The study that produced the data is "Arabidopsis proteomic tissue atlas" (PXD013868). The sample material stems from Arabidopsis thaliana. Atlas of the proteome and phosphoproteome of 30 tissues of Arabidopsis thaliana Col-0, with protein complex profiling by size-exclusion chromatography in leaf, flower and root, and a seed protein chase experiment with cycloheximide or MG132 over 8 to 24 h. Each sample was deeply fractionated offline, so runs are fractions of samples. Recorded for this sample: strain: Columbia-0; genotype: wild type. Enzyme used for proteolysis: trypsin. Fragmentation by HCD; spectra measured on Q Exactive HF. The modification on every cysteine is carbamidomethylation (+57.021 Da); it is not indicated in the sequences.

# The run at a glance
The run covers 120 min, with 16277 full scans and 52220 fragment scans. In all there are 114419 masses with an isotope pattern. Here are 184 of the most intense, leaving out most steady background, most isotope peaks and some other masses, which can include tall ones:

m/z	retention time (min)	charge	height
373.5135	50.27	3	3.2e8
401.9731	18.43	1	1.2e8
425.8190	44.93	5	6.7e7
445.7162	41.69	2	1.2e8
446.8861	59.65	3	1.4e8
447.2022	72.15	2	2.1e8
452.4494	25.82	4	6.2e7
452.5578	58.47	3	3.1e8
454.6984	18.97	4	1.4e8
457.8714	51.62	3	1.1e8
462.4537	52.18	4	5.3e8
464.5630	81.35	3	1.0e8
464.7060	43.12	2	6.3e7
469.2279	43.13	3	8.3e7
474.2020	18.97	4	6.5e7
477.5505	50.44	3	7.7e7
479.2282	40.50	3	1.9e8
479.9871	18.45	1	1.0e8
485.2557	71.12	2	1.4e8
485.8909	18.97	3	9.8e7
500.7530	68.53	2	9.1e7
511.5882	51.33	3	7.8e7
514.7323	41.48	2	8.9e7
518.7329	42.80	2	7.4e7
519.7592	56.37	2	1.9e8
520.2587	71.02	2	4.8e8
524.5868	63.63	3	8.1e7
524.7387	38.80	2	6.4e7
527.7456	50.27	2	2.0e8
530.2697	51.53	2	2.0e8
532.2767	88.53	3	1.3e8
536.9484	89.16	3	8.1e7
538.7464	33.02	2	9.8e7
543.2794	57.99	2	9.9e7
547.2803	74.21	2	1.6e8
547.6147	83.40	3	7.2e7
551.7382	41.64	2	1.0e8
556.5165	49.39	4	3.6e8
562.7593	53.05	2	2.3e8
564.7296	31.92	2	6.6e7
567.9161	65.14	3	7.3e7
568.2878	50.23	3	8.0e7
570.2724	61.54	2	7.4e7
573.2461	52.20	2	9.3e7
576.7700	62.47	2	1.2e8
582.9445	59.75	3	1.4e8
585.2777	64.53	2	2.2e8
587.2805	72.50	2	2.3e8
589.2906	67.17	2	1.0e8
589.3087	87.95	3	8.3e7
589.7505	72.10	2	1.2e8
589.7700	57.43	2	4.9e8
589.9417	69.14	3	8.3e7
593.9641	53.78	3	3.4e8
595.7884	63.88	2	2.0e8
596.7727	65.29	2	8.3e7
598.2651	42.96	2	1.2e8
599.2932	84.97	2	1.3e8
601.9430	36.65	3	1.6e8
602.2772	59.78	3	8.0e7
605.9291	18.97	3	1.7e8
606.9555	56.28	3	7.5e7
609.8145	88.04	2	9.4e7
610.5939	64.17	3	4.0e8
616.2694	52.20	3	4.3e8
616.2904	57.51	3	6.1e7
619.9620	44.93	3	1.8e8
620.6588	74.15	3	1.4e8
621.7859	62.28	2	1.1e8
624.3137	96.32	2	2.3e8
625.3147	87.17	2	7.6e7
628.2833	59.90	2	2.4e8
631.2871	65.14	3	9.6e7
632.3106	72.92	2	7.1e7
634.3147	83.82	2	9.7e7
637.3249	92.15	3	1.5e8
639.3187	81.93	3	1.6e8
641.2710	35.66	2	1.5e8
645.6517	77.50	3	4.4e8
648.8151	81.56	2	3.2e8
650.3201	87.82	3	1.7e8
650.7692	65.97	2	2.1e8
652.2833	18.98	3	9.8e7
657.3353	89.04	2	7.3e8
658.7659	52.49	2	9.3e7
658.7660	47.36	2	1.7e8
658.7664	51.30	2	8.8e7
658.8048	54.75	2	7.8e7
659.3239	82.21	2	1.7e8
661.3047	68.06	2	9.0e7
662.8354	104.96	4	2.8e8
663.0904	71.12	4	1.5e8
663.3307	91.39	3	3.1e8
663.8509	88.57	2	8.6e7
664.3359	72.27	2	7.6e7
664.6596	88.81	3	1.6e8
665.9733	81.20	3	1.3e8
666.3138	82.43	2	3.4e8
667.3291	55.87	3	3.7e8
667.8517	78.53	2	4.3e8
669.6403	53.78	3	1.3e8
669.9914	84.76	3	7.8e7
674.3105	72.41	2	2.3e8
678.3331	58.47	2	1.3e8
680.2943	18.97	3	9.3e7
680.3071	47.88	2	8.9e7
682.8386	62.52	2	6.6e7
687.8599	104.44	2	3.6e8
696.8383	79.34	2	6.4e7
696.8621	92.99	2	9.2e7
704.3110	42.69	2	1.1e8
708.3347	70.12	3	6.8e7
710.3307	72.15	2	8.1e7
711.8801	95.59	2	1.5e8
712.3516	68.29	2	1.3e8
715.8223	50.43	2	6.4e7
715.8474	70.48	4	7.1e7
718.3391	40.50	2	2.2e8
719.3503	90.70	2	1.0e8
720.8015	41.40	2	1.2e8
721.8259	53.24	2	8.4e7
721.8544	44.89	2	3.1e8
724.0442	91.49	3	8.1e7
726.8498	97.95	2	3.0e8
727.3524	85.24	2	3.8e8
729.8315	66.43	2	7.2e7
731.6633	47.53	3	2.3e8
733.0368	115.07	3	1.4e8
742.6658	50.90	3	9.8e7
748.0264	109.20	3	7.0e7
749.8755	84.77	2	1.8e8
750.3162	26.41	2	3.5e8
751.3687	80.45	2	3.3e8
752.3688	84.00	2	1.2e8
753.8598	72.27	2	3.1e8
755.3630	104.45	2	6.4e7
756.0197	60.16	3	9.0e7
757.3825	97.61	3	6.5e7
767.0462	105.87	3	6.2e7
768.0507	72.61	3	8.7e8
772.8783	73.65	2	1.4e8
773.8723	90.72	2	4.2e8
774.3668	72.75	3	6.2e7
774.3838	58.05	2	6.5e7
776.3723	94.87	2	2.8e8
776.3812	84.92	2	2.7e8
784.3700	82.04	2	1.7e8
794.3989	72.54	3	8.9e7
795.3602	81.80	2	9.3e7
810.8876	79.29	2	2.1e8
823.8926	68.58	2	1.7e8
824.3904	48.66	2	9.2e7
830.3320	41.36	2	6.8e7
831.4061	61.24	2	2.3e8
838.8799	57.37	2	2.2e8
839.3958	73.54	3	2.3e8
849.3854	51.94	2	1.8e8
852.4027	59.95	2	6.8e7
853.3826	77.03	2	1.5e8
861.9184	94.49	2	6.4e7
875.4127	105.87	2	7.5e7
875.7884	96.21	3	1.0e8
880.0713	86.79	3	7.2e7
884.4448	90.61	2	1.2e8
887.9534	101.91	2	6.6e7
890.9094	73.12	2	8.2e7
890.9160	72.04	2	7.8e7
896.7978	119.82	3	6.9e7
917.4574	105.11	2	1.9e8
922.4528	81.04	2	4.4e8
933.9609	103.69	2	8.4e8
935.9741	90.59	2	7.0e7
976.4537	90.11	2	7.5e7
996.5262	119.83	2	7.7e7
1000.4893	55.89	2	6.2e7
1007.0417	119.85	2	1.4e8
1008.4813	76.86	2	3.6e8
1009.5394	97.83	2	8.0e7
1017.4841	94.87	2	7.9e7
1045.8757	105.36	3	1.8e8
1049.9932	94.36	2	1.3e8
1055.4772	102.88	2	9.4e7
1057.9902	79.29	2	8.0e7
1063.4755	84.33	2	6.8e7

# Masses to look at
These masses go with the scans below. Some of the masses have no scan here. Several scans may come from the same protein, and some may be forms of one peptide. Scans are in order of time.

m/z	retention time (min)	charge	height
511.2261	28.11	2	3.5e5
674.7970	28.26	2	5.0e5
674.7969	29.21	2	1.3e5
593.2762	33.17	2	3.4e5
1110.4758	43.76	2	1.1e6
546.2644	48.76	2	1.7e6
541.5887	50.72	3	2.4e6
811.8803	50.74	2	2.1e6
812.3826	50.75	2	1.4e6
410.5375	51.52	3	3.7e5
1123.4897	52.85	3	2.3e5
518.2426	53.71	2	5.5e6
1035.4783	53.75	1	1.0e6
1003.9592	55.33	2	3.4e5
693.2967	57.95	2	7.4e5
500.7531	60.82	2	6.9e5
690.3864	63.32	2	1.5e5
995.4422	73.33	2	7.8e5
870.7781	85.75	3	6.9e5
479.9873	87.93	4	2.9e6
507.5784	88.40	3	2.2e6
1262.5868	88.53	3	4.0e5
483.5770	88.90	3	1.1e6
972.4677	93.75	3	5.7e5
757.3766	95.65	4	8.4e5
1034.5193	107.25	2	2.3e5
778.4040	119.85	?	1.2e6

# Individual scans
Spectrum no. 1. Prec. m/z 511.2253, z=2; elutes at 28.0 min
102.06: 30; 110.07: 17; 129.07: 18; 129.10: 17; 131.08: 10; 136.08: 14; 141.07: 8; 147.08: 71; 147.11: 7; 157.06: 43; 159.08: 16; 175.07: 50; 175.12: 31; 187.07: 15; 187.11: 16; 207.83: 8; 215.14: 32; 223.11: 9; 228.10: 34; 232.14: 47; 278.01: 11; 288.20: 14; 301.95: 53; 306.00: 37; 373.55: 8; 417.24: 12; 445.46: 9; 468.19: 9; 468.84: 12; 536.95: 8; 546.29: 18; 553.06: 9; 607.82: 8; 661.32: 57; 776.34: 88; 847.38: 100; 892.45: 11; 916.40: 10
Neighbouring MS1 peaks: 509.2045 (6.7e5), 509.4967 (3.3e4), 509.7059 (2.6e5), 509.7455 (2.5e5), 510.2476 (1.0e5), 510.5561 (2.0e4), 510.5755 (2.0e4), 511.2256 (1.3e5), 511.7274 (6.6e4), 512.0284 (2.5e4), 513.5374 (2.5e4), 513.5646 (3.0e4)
First choice: SSADDEELR, probability 99%
Peaks accounted for:
175.12 y1
288.20 y2
417.24 y3
546.29 y4
661.32 y5
776.34 y6
847.38 y7
175.07 b2
916.40 y8-H2O
157.06 b2-H2O
228.10 b3-H2O
147.08 a2
131.08 int(SA-CO)
141.07 int(SA-H2O)
159.08 int(SA)
187.07 int(AD)
102.06 immonium E

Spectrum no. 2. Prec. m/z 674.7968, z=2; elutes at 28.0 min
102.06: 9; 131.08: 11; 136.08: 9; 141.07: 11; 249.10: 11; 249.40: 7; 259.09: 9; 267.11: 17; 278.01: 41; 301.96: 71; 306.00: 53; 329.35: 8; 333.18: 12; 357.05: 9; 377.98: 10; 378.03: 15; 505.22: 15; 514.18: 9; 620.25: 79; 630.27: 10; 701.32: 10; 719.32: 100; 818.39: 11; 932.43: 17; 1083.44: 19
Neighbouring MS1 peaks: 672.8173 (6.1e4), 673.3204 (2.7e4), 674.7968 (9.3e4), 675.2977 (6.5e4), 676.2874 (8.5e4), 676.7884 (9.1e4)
First choice: ASEENVVN[Deamidated]GDGEK, probability 99%
Peaks accounted for:
333.18 y3
505.22 y5
620.25 y6
719.32 y7
818.39 y8
932.43 y9
630.27 b6
701.32 y7-H2O
141.07 b2-H2O
514.18 b5-NH3
131.08 a2
259.09 int(EE)
102.06 immonium E

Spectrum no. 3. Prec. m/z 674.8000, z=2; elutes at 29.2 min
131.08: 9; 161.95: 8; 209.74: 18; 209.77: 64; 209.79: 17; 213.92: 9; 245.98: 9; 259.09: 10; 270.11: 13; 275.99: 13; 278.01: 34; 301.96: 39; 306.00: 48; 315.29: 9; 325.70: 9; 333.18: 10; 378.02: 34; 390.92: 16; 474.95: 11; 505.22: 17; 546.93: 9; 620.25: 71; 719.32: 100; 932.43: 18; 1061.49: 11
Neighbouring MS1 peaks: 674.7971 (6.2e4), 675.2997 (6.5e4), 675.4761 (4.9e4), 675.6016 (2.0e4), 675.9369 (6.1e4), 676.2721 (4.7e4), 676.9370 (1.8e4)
Same precursor as scan 2. Recurring here: scan 2's y3, y5, y6, y7 and y9.
First choice: ASEENVVN[Deamidated]GDGEK, probability 99%
Peaks accounted for:
333.18 y3
505.22 y5
620.25 y6
719.32 y7
932.43 y9
270.11 b3-H2O
131.08 a2
259.09 int(EE)

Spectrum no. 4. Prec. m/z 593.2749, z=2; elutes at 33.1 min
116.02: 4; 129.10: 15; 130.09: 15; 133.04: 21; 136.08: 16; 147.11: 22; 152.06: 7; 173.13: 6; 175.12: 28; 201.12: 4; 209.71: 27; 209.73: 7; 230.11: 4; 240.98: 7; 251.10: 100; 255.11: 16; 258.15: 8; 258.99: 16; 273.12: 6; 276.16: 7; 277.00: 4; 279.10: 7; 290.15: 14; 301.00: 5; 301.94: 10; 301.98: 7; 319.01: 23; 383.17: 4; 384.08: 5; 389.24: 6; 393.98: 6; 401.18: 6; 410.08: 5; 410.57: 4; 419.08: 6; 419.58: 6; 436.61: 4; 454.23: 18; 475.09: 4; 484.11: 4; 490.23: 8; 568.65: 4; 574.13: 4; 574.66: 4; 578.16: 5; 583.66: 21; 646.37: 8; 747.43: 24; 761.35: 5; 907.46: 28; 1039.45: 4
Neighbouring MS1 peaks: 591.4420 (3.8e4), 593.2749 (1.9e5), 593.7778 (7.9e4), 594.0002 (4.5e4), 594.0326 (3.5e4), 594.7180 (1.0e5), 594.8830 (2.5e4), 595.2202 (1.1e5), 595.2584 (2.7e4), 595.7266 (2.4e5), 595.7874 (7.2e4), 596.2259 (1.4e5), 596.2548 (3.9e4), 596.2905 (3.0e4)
First choice: DYCTEKLEK, probability 99%
Peaks accounted for:
147.11 y1
276.16 y2
389.24 y3
747.43 y6
907.46 y7
454.23 y7++
279.10 b2
1039.45 b8
129.10 y1-H2O
130.09 y1-NH3
258.15 y2-H2O
251.10 a2
133.04 immonium C(cam)
136.08 immonium Y

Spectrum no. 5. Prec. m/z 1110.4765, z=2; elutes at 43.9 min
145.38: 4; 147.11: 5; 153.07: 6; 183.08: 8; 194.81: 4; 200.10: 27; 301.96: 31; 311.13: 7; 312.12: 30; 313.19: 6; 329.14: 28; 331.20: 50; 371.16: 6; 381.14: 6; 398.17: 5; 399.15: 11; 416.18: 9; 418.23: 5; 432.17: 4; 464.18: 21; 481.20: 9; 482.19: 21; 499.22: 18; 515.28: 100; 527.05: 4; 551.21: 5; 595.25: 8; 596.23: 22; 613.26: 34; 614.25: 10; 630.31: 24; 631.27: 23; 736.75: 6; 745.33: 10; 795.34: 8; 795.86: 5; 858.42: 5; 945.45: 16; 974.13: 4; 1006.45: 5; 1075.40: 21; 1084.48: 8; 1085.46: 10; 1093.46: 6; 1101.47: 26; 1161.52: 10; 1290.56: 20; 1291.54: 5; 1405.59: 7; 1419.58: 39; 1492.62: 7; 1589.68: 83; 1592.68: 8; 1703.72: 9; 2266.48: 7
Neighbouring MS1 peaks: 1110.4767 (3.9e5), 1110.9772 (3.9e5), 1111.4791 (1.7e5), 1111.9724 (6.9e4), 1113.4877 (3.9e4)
First choice: QAESTNPSDETDSLDDPSPSK, probability 99%
Peaks accounted for:
147.11 y1
331.20 y3
418.23 y4
515.28 y5
630.31 y6
745.33 y7
858.42 y8
945.45 y9
1161.52 y11
1290.56 y12
1405.59 y13
1492.62 y14
1589.68 y15
795.34 y15++
1703.72 y16
200.10 b2
329.14 b3
416.18 b4
631.27 b6
313.19 y3-H2O
183.08 b2-NH3
311.13 b3-H2O
312.12 b3-NH3
398.17 b4-H2O
399.15 b4-NH3
499.22 b5-H2O
613.26 b6-H2O
614.25 b6-NH3
1101.47 precursor-H2O++
432.17 int(ESTN)

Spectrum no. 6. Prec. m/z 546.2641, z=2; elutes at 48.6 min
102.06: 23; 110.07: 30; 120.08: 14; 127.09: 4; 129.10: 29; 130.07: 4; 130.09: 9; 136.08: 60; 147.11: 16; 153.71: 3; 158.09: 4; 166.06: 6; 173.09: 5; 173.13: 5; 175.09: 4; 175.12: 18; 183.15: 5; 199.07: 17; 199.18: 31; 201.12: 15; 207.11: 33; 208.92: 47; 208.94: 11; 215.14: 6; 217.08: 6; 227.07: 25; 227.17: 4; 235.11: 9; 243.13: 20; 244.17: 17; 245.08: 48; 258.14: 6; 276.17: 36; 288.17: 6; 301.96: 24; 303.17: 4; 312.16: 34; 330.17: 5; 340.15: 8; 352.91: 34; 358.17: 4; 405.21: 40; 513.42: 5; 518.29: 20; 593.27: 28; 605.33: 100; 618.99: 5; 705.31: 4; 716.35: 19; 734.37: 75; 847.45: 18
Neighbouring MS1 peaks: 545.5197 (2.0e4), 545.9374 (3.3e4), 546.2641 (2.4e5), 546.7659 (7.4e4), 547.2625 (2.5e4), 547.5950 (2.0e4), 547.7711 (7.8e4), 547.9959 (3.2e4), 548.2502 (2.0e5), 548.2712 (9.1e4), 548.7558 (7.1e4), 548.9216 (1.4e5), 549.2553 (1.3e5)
First choice: EDIESIETR, probability 99%
Peaks accounted for:
175.12 y1
276.17 y2
405.21 y3
518.29 y4
605.33 y5
734.37 y6
847.45 y7
245.08 b2
358.17 b3
158.09 y1-NH3
716.35 y6-H2O
227.07 b2-H2O
340.15 b3-H2O
102.06 a1
217.08 a2
330.17 a3
173.13 int(SI-CO)
201.12 int(SI)
215.14 int(IE-CO)
243.13 int(IE)

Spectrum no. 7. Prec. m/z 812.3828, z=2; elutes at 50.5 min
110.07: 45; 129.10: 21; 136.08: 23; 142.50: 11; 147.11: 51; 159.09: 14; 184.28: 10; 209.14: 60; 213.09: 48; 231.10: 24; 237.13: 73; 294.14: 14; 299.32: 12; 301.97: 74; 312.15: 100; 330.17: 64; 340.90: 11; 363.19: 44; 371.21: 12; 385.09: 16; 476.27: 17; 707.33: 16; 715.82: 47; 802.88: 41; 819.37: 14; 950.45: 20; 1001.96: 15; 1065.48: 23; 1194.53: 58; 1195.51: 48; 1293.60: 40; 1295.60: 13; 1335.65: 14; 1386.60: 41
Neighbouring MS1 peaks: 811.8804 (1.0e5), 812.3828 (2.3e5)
First choice: ETVVEDSHSYLSEK as its M+1 isotope, probability 99%
Peaks accounted for:
147.11 y1
363.19 y3
476.27 y4
950.45 y8
1065.48 y9
1194.53 y10
1293.60 y11
231.10 b2
330.17 b3
129.10 y1-H2O
213.09 b2-H2O
312.15 b3-H2O
802.88 precursor-H2O++
110.07 immonium H
136.08 immonium Y

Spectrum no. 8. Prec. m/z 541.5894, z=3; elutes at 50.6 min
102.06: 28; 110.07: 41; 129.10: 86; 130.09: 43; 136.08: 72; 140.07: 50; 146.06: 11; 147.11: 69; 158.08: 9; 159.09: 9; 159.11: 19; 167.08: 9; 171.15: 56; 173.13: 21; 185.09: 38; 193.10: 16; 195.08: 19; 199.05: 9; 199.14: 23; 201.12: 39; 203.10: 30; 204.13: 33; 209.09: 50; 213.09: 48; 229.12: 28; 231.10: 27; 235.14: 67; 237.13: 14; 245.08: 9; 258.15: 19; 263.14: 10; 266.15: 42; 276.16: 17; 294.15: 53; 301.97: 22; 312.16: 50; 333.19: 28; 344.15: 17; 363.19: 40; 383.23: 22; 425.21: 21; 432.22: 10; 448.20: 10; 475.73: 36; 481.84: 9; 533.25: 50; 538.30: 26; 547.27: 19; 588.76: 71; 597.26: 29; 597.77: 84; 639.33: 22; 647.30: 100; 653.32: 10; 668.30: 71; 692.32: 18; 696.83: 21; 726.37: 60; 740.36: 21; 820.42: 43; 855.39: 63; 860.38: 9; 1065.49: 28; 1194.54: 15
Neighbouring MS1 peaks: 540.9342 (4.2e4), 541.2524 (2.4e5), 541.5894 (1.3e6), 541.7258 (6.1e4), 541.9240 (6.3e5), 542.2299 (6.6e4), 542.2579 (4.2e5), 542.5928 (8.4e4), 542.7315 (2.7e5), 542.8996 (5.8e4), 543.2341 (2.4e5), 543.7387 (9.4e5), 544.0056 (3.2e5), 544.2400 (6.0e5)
First choice: ETVVEDSHSYLSEK, probability 99%
Peaks accounted for:
147.11 y1
276.16 y2
363.19 y3
639.33 y5
726.37 y6
432.22 y7++
475.73 y8++
1065.49 y9
533.25 y9++
1194.54 y10
597.77 y10++
647.30 y11++
696.83 y12++
231.10 b2
129.10 y1-H2O
130.09 y1-NH3
258.15 y2-H2O
588.76 y10-H2O++
213.09 b2-H2O
312.16 b3-H2O
102.06 a1
203.10 a2
171.15 int(VV-CO)
173.13 int(TV-CO)
199.14 int(VV)
201.12 int(TV)
229.12 int(VE)
245.08 int(ED)
344.15 int(VED)
110.07 immonium H
136.08 immonium Y

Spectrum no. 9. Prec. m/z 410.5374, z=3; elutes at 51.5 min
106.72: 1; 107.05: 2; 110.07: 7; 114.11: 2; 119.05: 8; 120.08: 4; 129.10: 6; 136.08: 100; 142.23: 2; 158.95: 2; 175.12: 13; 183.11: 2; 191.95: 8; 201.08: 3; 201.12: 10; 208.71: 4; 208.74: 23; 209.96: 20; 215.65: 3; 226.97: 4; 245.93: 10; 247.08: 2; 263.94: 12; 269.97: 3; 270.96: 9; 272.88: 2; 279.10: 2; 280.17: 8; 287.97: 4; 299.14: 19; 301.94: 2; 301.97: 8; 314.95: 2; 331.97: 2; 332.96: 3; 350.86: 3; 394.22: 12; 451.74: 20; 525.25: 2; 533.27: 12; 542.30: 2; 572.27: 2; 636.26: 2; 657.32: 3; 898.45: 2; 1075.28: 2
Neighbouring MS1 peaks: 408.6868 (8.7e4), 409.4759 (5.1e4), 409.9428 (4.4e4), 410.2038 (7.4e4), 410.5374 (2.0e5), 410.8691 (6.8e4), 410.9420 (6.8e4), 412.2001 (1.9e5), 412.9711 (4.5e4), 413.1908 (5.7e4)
First choice: YYDLDEVRR as its M+1 isotope, probability 99%
Peaks accounted for:
175.12 y1
215.65 y3++
280.17 y4++
394.22 y6++
451.74 y7++
533.27 y8++
542.30 y4-NH3
657.32 y5-NH3
299.14 a2
279.10 int(YD)
136.08 immonium Y

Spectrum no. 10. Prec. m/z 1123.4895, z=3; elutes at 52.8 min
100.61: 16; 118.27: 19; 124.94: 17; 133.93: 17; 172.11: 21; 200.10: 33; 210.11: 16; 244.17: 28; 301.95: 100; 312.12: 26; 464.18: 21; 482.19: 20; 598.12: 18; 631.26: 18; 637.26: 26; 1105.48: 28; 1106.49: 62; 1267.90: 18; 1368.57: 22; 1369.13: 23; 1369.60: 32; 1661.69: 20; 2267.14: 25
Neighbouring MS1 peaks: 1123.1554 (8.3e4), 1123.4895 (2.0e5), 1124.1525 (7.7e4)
First choice: QAESTNPSDETDSLDDPSPSKVNVTDNCESK as its M+2 isotope, probability 60%
Peaks accounted for:
637.26 y5
1368.57 y25++
200.10 b2
631.26 b6
312.12 b3-NH3
172.11 a2

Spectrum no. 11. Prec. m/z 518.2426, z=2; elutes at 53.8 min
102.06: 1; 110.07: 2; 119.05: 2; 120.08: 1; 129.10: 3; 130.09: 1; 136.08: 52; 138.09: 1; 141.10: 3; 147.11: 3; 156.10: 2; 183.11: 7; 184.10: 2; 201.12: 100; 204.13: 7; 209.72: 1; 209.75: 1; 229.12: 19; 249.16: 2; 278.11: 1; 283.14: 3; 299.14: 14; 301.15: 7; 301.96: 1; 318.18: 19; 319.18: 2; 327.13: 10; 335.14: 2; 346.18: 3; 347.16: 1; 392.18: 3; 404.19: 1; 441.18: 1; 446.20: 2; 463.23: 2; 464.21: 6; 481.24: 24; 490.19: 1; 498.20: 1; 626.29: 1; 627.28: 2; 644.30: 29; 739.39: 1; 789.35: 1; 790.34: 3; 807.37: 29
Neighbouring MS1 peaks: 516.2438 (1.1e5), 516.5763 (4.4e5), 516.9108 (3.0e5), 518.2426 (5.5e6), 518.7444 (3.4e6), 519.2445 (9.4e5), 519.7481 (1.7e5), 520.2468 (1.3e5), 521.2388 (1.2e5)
First choice: DLYYYNGK, probability 99%
Peaks accounted for:
147.11 y1
204.13 y2
318.18 y3
481.24 y4
644.30 y5
807.37 y6
404.19 y6++
229.12 b2
392.18 b3
129.10 y1-H2O
130.09 y1-NH3
301.15 y3-NH3
463.23 y4-H2O
464.21 y4-NH3
627.28 y5-NH3
790.34 y6-NH3
201.12 a2
278.11 int(YN)
299.14 int(YY-CO)
327.13 int(YY)
335.14 int(YNG)
441.18 int(YYN)
490.19 int(YYY)
498.20 int(YYNG)
136.08 immonium Y

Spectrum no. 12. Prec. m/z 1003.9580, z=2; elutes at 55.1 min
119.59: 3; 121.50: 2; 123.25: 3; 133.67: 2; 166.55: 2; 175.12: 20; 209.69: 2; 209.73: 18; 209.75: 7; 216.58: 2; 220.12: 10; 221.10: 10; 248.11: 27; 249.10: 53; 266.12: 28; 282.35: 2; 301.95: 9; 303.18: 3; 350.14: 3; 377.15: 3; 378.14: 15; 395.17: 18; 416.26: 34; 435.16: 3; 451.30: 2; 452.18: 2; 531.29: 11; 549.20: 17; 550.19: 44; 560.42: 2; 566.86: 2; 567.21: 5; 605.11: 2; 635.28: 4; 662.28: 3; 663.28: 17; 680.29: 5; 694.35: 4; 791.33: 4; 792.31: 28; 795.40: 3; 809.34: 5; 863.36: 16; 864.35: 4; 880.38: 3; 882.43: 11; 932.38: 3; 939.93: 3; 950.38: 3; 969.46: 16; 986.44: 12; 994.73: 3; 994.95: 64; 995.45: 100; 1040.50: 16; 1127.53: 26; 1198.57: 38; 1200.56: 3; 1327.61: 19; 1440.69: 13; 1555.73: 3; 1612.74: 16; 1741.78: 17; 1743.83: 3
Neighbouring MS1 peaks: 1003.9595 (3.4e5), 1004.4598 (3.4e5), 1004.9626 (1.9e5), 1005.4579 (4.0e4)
First choice: QHEGDLEASASSTYDLQR, probability 99%
Peaks accounted for:
175.12 y1
303.18 y2
416.26 y3
531.29 y4
694.35 y5
795.40 y6
882.43 y7
969.46 y8
1040.50 y9
1127.53 y10
1198.57 y11
1327.61 y12
1440.69 y13
1555.73 y14
1612.74 y15
1741.78 y16
939.93 y17++
266.12 b2
395.17 b3
452.18 b4
567.21 b5
680.29 b6
809.34 b7
880.38 b8
248.11 b2-H2O
249.10 b2-NH3
377.15 b3-H2O
378.14 b3-NH3
435.16 b4-NH3
549.20 b5-H2O
550.19 b5-NH3
662.28 b6-H2O
663.28 b6-NH3
791.33 b7-H2O
792.31 b7-NH3
863.36 b8-NH3
950.38 b9-NH3
994.95 precursor-H2O++
995.45 precursor-NH3++

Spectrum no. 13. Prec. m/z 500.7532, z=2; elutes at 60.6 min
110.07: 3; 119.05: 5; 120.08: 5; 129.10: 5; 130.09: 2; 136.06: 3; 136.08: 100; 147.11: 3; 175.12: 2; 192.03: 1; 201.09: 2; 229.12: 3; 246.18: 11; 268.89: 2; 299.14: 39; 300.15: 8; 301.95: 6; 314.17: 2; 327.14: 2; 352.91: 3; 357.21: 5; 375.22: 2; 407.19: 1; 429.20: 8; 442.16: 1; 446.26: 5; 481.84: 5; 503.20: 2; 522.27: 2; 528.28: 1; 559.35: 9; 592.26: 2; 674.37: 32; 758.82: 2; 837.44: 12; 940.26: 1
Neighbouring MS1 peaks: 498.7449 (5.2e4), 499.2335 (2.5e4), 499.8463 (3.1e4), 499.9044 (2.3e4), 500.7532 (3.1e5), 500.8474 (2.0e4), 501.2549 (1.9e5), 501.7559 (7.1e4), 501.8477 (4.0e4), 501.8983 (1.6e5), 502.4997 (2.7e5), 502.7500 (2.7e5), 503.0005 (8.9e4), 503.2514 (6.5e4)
First choice: YYDLAEVK, probability 99%
Peaks accounted for:
147.11 y1
246.18 y2
375.22 y3
446.26 y4
559.35 y5
674.37 y6
837.44 y7
327.14 b2
442.16 b3
129.10 y1-H2O
130.09 y1-NH3
357.21 y3-H2O
299.14 a2
201.09 int(AE)
229.12 int(DL)
314.17 int(LAE)
429.20 int(DLAE)
136.08 immonium Y

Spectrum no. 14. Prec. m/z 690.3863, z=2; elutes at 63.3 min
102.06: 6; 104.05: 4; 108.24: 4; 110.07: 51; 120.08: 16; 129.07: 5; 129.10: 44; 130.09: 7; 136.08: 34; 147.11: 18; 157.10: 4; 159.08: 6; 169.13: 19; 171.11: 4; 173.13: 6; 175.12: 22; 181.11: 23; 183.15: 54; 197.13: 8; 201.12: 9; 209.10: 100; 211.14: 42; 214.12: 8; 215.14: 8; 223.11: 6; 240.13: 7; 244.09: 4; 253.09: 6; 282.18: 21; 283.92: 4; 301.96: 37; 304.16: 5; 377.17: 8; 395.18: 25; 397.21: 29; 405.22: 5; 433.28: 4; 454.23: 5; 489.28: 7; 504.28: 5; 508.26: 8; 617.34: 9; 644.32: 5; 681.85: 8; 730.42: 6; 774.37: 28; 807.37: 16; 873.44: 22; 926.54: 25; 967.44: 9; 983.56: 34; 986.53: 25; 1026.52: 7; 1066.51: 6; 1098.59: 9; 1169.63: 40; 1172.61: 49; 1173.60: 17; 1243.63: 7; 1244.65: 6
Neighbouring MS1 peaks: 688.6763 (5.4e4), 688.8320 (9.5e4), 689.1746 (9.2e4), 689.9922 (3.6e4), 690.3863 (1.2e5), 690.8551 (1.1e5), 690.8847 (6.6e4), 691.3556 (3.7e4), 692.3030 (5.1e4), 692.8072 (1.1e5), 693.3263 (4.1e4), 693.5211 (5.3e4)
First choice: PLADGPVIQAAATR, probability 99%
Peaks accounted for:
175.12 y1
489.28 y5
617.34 y6
730.42 y7
926.54 y9
983.56 y10
1098.59 y11
1169.63 y12
211.14 b2
282.18 b3
397.21 b4
454.23 b5
183.15 a2
214.12 int(AAA)
244.09 int(ADG)

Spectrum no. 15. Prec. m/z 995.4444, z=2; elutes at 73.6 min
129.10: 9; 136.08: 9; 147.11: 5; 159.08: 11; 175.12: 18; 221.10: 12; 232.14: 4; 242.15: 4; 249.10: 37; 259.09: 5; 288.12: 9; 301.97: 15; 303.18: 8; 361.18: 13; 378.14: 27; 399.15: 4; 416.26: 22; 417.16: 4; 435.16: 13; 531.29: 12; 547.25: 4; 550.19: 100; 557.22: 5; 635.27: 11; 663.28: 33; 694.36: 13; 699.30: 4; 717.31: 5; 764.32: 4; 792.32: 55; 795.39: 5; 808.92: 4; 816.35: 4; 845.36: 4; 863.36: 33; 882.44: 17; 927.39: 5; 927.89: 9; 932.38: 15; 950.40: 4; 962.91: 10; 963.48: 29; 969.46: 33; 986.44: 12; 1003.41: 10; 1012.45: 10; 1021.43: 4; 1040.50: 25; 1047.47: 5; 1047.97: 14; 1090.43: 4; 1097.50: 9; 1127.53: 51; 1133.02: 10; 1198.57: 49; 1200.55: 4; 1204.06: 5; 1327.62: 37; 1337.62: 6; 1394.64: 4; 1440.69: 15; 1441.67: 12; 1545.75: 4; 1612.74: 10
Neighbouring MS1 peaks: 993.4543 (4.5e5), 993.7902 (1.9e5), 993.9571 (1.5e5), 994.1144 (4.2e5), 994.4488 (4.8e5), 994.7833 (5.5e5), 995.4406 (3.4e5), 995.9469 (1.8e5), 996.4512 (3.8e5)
Compared with scan 12, this peptide measures about 17.03 Da lighter. The peaks in common include that scan's y7, y8, y9, y10, y11, y12, y13 and y15. Moved by the same mass: scan 12's b2 to 249.10, b3 to 378.14, b4 to 435.16, b5 to 550.19, b6 to 663.28.
First choice: [Gln->pyro-Glu]-QHEGDLEASASSTYDLQR, probability 99%
Peaks accounted for:
175.12 y1
303.18 y2
416.26 y3
531.29 y4
694.36 y5
795.39 y6
882.44 y7
969.46 y8
1040.50 y9
1127.53 y10
1198.57 y11
1327.62 y12
1440.69 y13
1612.74 y15
249.10 b2
378.14 b3
435.16 b4
550.19 b5
663.28 b6
792.32 b7
863.36 b8
950.40 b9
1021.43 b10
845.36 b8-H2O
932.38 b9-H2O
1003.41 b10-H2O
1090.43 b11-H2O
221.10 a2
986.44 precursor-H2O++
159.08 int(AS)
242.15 int(LQ)
288.12 int(EAS)
136.08 immonium Y

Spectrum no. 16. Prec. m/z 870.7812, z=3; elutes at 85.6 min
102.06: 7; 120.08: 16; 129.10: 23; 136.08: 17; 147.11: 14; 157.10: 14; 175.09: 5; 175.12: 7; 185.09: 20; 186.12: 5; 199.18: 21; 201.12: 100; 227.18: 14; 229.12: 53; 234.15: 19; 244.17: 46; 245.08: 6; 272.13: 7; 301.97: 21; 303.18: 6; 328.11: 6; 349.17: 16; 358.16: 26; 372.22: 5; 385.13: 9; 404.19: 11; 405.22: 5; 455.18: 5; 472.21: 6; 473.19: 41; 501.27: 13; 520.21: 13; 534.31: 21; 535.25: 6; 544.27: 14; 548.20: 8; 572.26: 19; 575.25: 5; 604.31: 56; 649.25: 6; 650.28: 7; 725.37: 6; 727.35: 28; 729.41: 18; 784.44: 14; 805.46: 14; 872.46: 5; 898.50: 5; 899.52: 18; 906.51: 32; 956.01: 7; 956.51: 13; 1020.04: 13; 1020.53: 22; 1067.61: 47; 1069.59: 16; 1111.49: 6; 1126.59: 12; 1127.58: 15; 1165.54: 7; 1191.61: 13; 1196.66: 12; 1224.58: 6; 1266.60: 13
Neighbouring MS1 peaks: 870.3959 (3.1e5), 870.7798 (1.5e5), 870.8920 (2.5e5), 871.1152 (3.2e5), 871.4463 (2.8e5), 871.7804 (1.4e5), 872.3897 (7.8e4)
First choice: DLEDVQDEVSGKVEPAGITAEALPK, probability 99%
Peaks accounted for:
147.11 y1
244.17 y2
729.41 y7
899.52 y9
1067.61 y11
534.31 y11++
1196.66 y12
784.44 y16++
898.50 y18++
956.01 y19++
1020.04 y20++
1069.59 y21++
1191.61 y23++
229.12 b2
358.16 b3
473.19 b4
572.26 b5
129.10 y1-H2O
455.18 b4-H2O
201.12 a2
544.27 a5
186.12 int(GK)
245.08 int(ED)
272.13 int(AEA)
372.22 int(VSGK)
102.06 immonium E
956.51 y19++ isotope

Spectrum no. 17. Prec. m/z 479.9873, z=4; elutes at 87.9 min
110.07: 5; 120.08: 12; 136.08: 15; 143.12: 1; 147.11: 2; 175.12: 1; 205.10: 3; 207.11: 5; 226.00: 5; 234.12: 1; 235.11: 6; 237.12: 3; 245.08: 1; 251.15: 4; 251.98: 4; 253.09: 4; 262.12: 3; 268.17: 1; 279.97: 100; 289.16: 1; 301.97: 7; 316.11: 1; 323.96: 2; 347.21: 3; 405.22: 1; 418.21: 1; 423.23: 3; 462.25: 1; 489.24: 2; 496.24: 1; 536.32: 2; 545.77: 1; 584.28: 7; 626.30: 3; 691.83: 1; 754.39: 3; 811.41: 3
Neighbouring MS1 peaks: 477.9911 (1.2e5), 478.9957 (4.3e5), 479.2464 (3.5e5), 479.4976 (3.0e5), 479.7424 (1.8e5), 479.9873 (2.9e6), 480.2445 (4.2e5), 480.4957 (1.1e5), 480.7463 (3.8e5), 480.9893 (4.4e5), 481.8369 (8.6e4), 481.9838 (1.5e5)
First choice: HLTAPYTPQQNGTESGSK as its M+1 isotope, probability 25%; alternatively TTSFFFLKSSFDEFGR as its M+1 isotope, probability 15%
The fragments do not clearly separate these candidates.
Peaks accounted for, assuming the first:
147.11 y1
251.15 b2
423.23 b4
626.30 b11++
405.22 b4-H2O
110.07 immonium H
136.08 immonium Y

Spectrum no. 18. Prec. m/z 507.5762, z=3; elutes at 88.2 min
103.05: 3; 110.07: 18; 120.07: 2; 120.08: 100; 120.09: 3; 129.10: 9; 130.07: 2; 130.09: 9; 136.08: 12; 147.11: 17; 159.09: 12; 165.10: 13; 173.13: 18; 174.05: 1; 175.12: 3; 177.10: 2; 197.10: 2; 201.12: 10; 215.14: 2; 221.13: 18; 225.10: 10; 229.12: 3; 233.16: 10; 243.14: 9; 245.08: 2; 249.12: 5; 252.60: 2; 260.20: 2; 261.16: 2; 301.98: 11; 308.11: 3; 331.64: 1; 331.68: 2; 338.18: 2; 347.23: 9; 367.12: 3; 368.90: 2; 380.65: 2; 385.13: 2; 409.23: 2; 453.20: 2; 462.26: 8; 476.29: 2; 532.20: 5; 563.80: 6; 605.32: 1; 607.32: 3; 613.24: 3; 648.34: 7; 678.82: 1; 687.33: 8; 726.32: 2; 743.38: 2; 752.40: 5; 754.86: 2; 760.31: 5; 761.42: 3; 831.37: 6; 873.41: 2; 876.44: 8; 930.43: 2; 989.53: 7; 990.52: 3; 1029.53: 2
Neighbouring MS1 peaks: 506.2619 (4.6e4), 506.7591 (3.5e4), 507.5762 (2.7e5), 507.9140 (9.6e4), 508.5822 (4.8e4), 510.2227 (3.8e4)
First choice: FCSHLDLWDSIK, probability 99%
Peaks accounted for:
147.11 y1
260.20 y2
347.23 y3
462.26 y4
648.34 y5
761.42 y6
876.44 y7
989.53 y8
563.80 y9++
607.32 y10++
687.33 y11++
308.11 b2
532.20 b4
760.31 b6
380.65 b6++
873.41 b7
129.10 y1-H2O
130.09 y1-NH3
678.82 y11-NH3++
173.13 int(SI-CO)
197.10 int(SH-CO)
201.12 int(SI)
225.10 int(SH)
229.12 int(LD)
338.18 int(SHL)
367.12 int(CSH-H2O)
385.13 int(CSH)
110.07 immonium H
120.08 immonium F
159.09 immonium W

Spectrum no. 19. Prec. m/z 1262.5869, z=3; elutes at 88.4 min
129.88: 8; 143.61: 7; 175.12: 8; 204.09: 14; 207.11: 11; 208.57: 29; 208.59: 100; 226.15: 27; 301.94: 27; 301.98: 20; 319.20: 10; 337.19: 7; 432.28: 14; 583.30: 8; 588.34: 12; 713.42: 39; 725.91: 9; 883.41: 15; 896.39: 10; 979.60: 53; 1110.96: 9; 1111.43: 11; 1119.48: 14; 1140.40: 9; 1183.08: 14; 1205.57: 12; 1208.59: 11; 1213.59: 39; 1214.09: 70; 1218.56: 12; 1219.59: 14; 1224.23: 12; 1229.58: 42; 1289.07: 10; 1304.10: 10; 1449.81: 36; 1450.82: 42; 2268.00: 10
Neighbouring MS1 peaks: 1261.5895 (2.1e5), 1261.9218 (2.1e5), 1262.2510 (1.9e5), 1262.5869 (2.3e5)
First choice: none found

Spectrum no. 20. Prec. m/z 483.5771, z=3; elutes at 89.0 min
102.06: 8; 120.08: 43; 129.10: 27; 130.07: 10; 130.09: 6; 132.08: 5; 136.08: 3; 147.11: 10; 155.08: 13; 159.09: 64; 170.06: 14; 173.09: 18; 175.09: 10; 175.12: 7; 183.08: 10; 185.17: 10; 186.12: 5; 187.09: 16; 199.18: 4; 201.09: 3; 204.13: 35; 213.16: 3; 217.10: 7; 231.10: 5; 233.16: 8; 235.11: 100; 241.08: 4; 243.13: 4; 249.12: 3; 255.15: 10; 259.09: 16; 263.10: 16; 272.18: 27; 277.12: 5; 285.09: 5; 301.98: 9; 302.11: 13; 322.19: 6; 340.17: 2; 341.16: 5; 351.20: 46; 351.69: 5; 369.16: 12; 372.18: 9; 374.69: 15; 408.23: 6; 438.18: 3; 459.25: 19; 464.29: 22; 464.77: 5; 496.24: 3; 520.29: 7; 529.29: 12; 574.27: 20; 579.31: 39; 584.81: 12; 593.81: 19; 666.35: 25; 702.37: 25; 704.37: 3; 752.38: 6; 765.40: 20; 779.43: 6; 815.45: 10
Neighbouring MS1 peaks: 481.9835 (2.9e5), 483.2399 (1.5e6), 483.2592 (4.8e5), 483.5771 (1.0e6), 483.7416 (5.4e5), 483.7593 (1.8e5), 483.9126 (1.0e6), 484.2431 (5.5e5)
First choice: DFEELIKDHFR, probability 99%
Peaks accounted for:
175.12 y1
322.19 y2
459.25 y3
574.27 y4
702.37 y5
351.69 y5++
815.45 y6
408.23 y6++
464.77 y7++
529.29 y8++
593.81 y9++
263.10 b2
520.29 y8-H2O++
584.81 y9-H2O++
235.11 a2
372.18 int(EEL)
102.06 immonium E
120.08 immonium F
Likely interfering peptide: EAWDIFGK, 2+, precursor 483.24. Ions: y1 147.11, b2 201.09, y2 204.13, y3 351.20, y4 464.29, y5 579.31, y6 765.40

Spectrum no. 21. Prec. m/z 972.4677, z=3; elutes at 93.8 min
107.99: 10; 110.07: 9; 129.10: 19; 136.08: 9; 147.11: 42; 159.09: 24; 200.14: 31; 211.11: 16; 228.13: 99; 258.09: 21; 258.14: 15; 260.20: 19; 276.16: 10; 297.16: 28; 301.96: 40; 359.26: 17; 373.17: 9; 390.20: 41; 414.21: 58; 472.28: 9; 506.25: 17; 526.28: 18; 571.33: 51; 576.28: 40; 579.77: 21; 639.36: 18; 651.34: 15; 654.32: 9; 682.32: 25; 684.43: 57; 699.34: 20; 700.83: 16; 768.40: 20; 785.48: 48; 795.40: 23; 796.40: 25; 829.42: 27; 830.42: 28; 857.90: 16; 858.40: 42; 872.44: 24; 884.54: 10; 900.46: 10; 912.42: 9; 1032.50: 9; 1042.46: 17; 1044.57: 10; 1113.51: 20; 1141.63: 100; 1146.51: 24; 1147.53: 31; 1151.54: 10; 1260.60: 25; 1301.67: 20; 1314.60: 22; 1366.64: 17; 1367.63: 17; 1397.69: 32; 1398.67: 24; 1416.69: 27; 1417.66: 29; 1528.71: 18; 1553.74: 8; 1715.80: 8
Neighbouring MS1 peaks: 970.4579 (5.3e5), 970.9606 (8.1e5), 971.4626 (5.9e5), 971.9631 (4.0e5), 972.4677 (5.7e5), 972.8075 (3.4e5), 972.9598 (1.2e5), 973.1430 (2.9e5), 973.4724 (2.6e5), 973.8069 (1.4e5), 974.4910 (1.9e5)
First choice: QHFILEENM[Oxidation]LEVDCPCVTPEVVLK, probability 99%
Peaks accounted for:
147.11 y1
260.20 y2
359.26 y3
684.43 y6
785.48 y7
884.54 y8
1044.57 y9
1141.63 y10
1301.67 y11
651.34 y11++
1416.69 y12
526.28 b4
639.36 b5
768.40 b6
506.25 b8++
579.77 b9++
700.83 b11++
129.10 y1-H2O
1398.67 y12-H2O
110.07 immonium H

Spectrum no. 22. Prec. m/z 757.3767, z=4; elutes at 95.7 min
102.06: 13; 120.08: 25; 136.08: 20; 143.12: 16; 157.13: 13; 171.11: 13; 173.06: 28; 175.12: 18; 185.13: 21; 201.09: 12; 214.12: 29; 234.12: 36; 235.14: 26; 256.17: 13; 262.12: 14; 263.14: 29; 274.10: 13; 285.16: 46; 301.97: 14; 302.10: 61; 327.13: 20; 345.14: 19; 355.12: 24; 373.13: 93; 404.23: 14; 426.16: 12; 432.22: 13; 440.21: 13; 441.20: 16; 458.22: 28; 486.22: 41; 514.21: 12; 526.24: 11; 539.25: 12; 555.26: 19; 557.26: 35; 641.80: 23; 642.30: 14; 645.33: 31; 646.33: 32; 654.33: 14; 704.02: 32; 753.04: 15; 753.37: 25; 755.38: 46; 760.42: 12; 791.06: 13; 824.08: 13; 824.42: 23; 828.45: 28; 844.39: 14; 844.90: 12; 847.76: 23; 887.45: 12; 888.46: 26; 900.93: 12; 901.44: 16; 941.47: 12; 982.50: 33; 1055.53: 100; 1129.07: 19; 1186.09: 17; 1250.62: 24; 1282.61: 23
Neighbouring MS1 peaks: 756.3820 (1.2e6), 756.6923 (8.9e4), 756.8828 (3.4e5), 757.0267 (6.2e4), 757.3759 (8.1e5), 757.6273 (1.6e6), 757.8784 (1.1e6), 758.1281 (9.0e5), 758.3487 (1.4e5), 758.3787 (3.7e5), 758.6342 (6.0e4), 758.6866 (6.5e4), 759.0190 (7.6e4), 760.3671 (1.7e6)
First choice: N[Deamidated]GEALAVNFPLVLHHMPDESVTVENHR, probability 98%
Peaks accounted for:
175.12 y1
555.26 y4
654.33 y5
755.38 y6
941.47 y8
1282.61 y11
641.80 y11++
844.39 y14++
900.93 y15++
1055.53 y18++
704.02 y18+++
1129.07 y19++
753.04 y19+++
1186.09 y20++
791.06 y20+++
824.08 y21+++
847.76 y22+++
173.06 b2
302.10 b3
373.13 b4
486.22 b5
557.26 b6
355.12 b4-H2O
539.25 b6-H2O
274.10 a3
345.14 a4
458.22 a5
143.12 int(AV-CO)
157.13 int(AL-CO)
171.11 int(AV)
185.13 int(AL)
201.09 int(EA)
214.12 int(VN)
234.12 int(NF-CO)
256.17 int(ALA)
262.12 int(NF)
285.16 int(AVN)
432.22 int(AVNF)
102.06 immonium E
120.08 immonium F
753.37 y19+++ isotope
824.42 y21+++ isotope

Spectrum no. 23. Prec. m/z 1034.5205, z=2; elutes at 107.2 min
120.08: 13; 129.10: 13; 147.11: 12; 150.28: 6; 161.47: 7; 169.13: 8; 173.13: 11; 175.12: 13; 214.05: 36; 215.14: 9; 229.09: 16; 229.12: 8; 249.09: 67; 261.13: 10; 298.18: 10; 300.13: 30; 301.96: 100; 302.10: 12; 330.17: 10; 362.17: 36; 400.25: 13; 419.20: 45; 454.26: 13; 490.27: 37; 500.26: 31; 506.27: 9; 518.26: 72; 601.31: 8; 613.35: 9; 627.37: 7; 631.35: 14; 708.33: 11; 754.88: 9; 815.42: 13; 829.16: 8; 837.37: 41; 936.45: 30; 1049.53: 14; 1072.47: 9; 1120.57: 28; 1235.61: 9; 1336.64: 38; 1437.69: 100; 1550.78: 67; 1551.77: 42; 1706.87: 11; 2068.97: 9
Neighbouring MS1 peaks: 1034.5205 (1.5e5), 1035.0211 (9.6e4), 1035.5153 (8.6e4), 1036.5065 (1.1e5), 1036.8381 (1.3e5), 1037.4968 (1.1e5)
First choice: unknown

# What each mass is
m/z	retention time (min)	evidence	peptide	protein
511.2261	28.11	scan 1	SSADDEELR	SEC3A (or a close relative)
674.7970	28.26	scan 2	ASEENVVN[Deamidated]GDGEK	UBC23
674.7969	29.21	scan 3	ASEENVVN[Deamidated]GDGEK	UBC23
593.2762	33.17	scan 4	DYCTEKLEK	At1g29880
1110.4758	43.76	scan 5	QAESTNPSDETDSLDDPSPSK	UBC23
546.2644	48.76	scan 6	EDIESIETR	SEC3A
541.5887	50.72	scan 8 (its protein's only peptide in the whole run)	ETVVEDSHSYLSEK	CIP7 (rests on one peptide)
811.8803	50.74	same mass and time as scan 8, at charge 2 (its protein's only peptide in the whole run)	ETVVEDSHSYLSEK	CIP7 (rests on one peptide)
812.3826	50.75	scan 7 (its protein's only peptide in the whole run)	ETVVEDSHSYLSEK as its M+1 isotope	CIP7 (rests on one peptide)
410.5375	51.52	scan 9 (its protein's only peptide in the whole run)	YYDLDEVRR as its M+1 isotope	F28C11.19 (Q9LQC3) (rests on one peptide)
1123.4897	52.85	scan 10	QAESTNPSDETDSLDDPSPSKVNVTDNCESK as its M+2 isotope (uncertain)	UBC23, if the peptide is right
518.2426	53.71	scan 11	DLYYYNGK	At1g29880
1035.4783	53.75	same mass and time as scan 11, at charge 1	DLYYYNGK	At1g29880
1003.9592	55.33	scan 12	QHEGDLEASASSTYDLQR	RPP3B
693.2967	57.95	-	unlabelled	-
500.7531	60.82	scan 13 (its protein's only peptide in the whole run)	YYDLAEVK	F28C11.19 (Q9LQC3) (rests on one peptide)
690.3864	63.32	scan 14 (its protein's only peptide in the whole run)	PLADGPVIQAAATR	TSA1 (rests on one peptide)
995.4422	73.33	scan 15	[Gln->pyro-Glu]-QHEGDLEASASSTYDLQR	RPP3B
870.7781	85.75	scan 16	DLEDVQDEVSGKVEPAGITAEALPK	UBC23
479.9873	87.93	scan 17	HLTAPYTPQQNGTESGSK as its M+1 isotope (only a guess)	-
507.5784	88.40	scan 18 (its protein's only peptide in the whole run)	FCSHLDLWDSIK	HBP5 (rests on one peptide)
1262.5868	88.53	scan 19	unlabelled	-
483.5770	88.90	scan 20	DFEELIKDHFR	UBC23
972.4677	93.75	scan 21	QHFILEENM[Oxidation]LEVDCPCVTPEVVLK	At1g29880
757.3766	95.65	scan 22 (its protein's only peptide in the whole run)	N[Deamidated]GEALAVNFPLVLHHMPDESVTVENHR	SCL5 (rests on one peptide)
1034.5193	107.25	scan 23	unlabelled	-
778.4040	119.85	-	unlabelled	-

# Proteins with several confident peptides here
- Scans 1 and 6: 2 peptides of Exocyst complex component SEC3A (SEC3A, Q9SX85). These scans cover residues 4-12 and 286-294 of its 887 residues. 1 of the peptides could also come from a close relative.
- Scans 2, 3, 5, 16 and 20: 4 peptides of Probable ubiquitin-conjugating enzyme E2 23 (UBC23, Q9ZVX1). These scans cover residues 93-105, 374-398, 760-780 and 1019-1029 of its 1102 residues. Scan 10 may belong here too.
- Scans 4, 11 and 21: 3 peptides of Glycine--tRNA ligase, mitochondrial 1 (At1g29880, O23627). These scans cover residues 163-186, 216-224 and 307-314 of its 729 residues.
- Scans 9 and 13: 2 peptides of F28C11.19 (Q9LQC3). These scans cover residues 414-422 and 974-981 of its 3134 residues.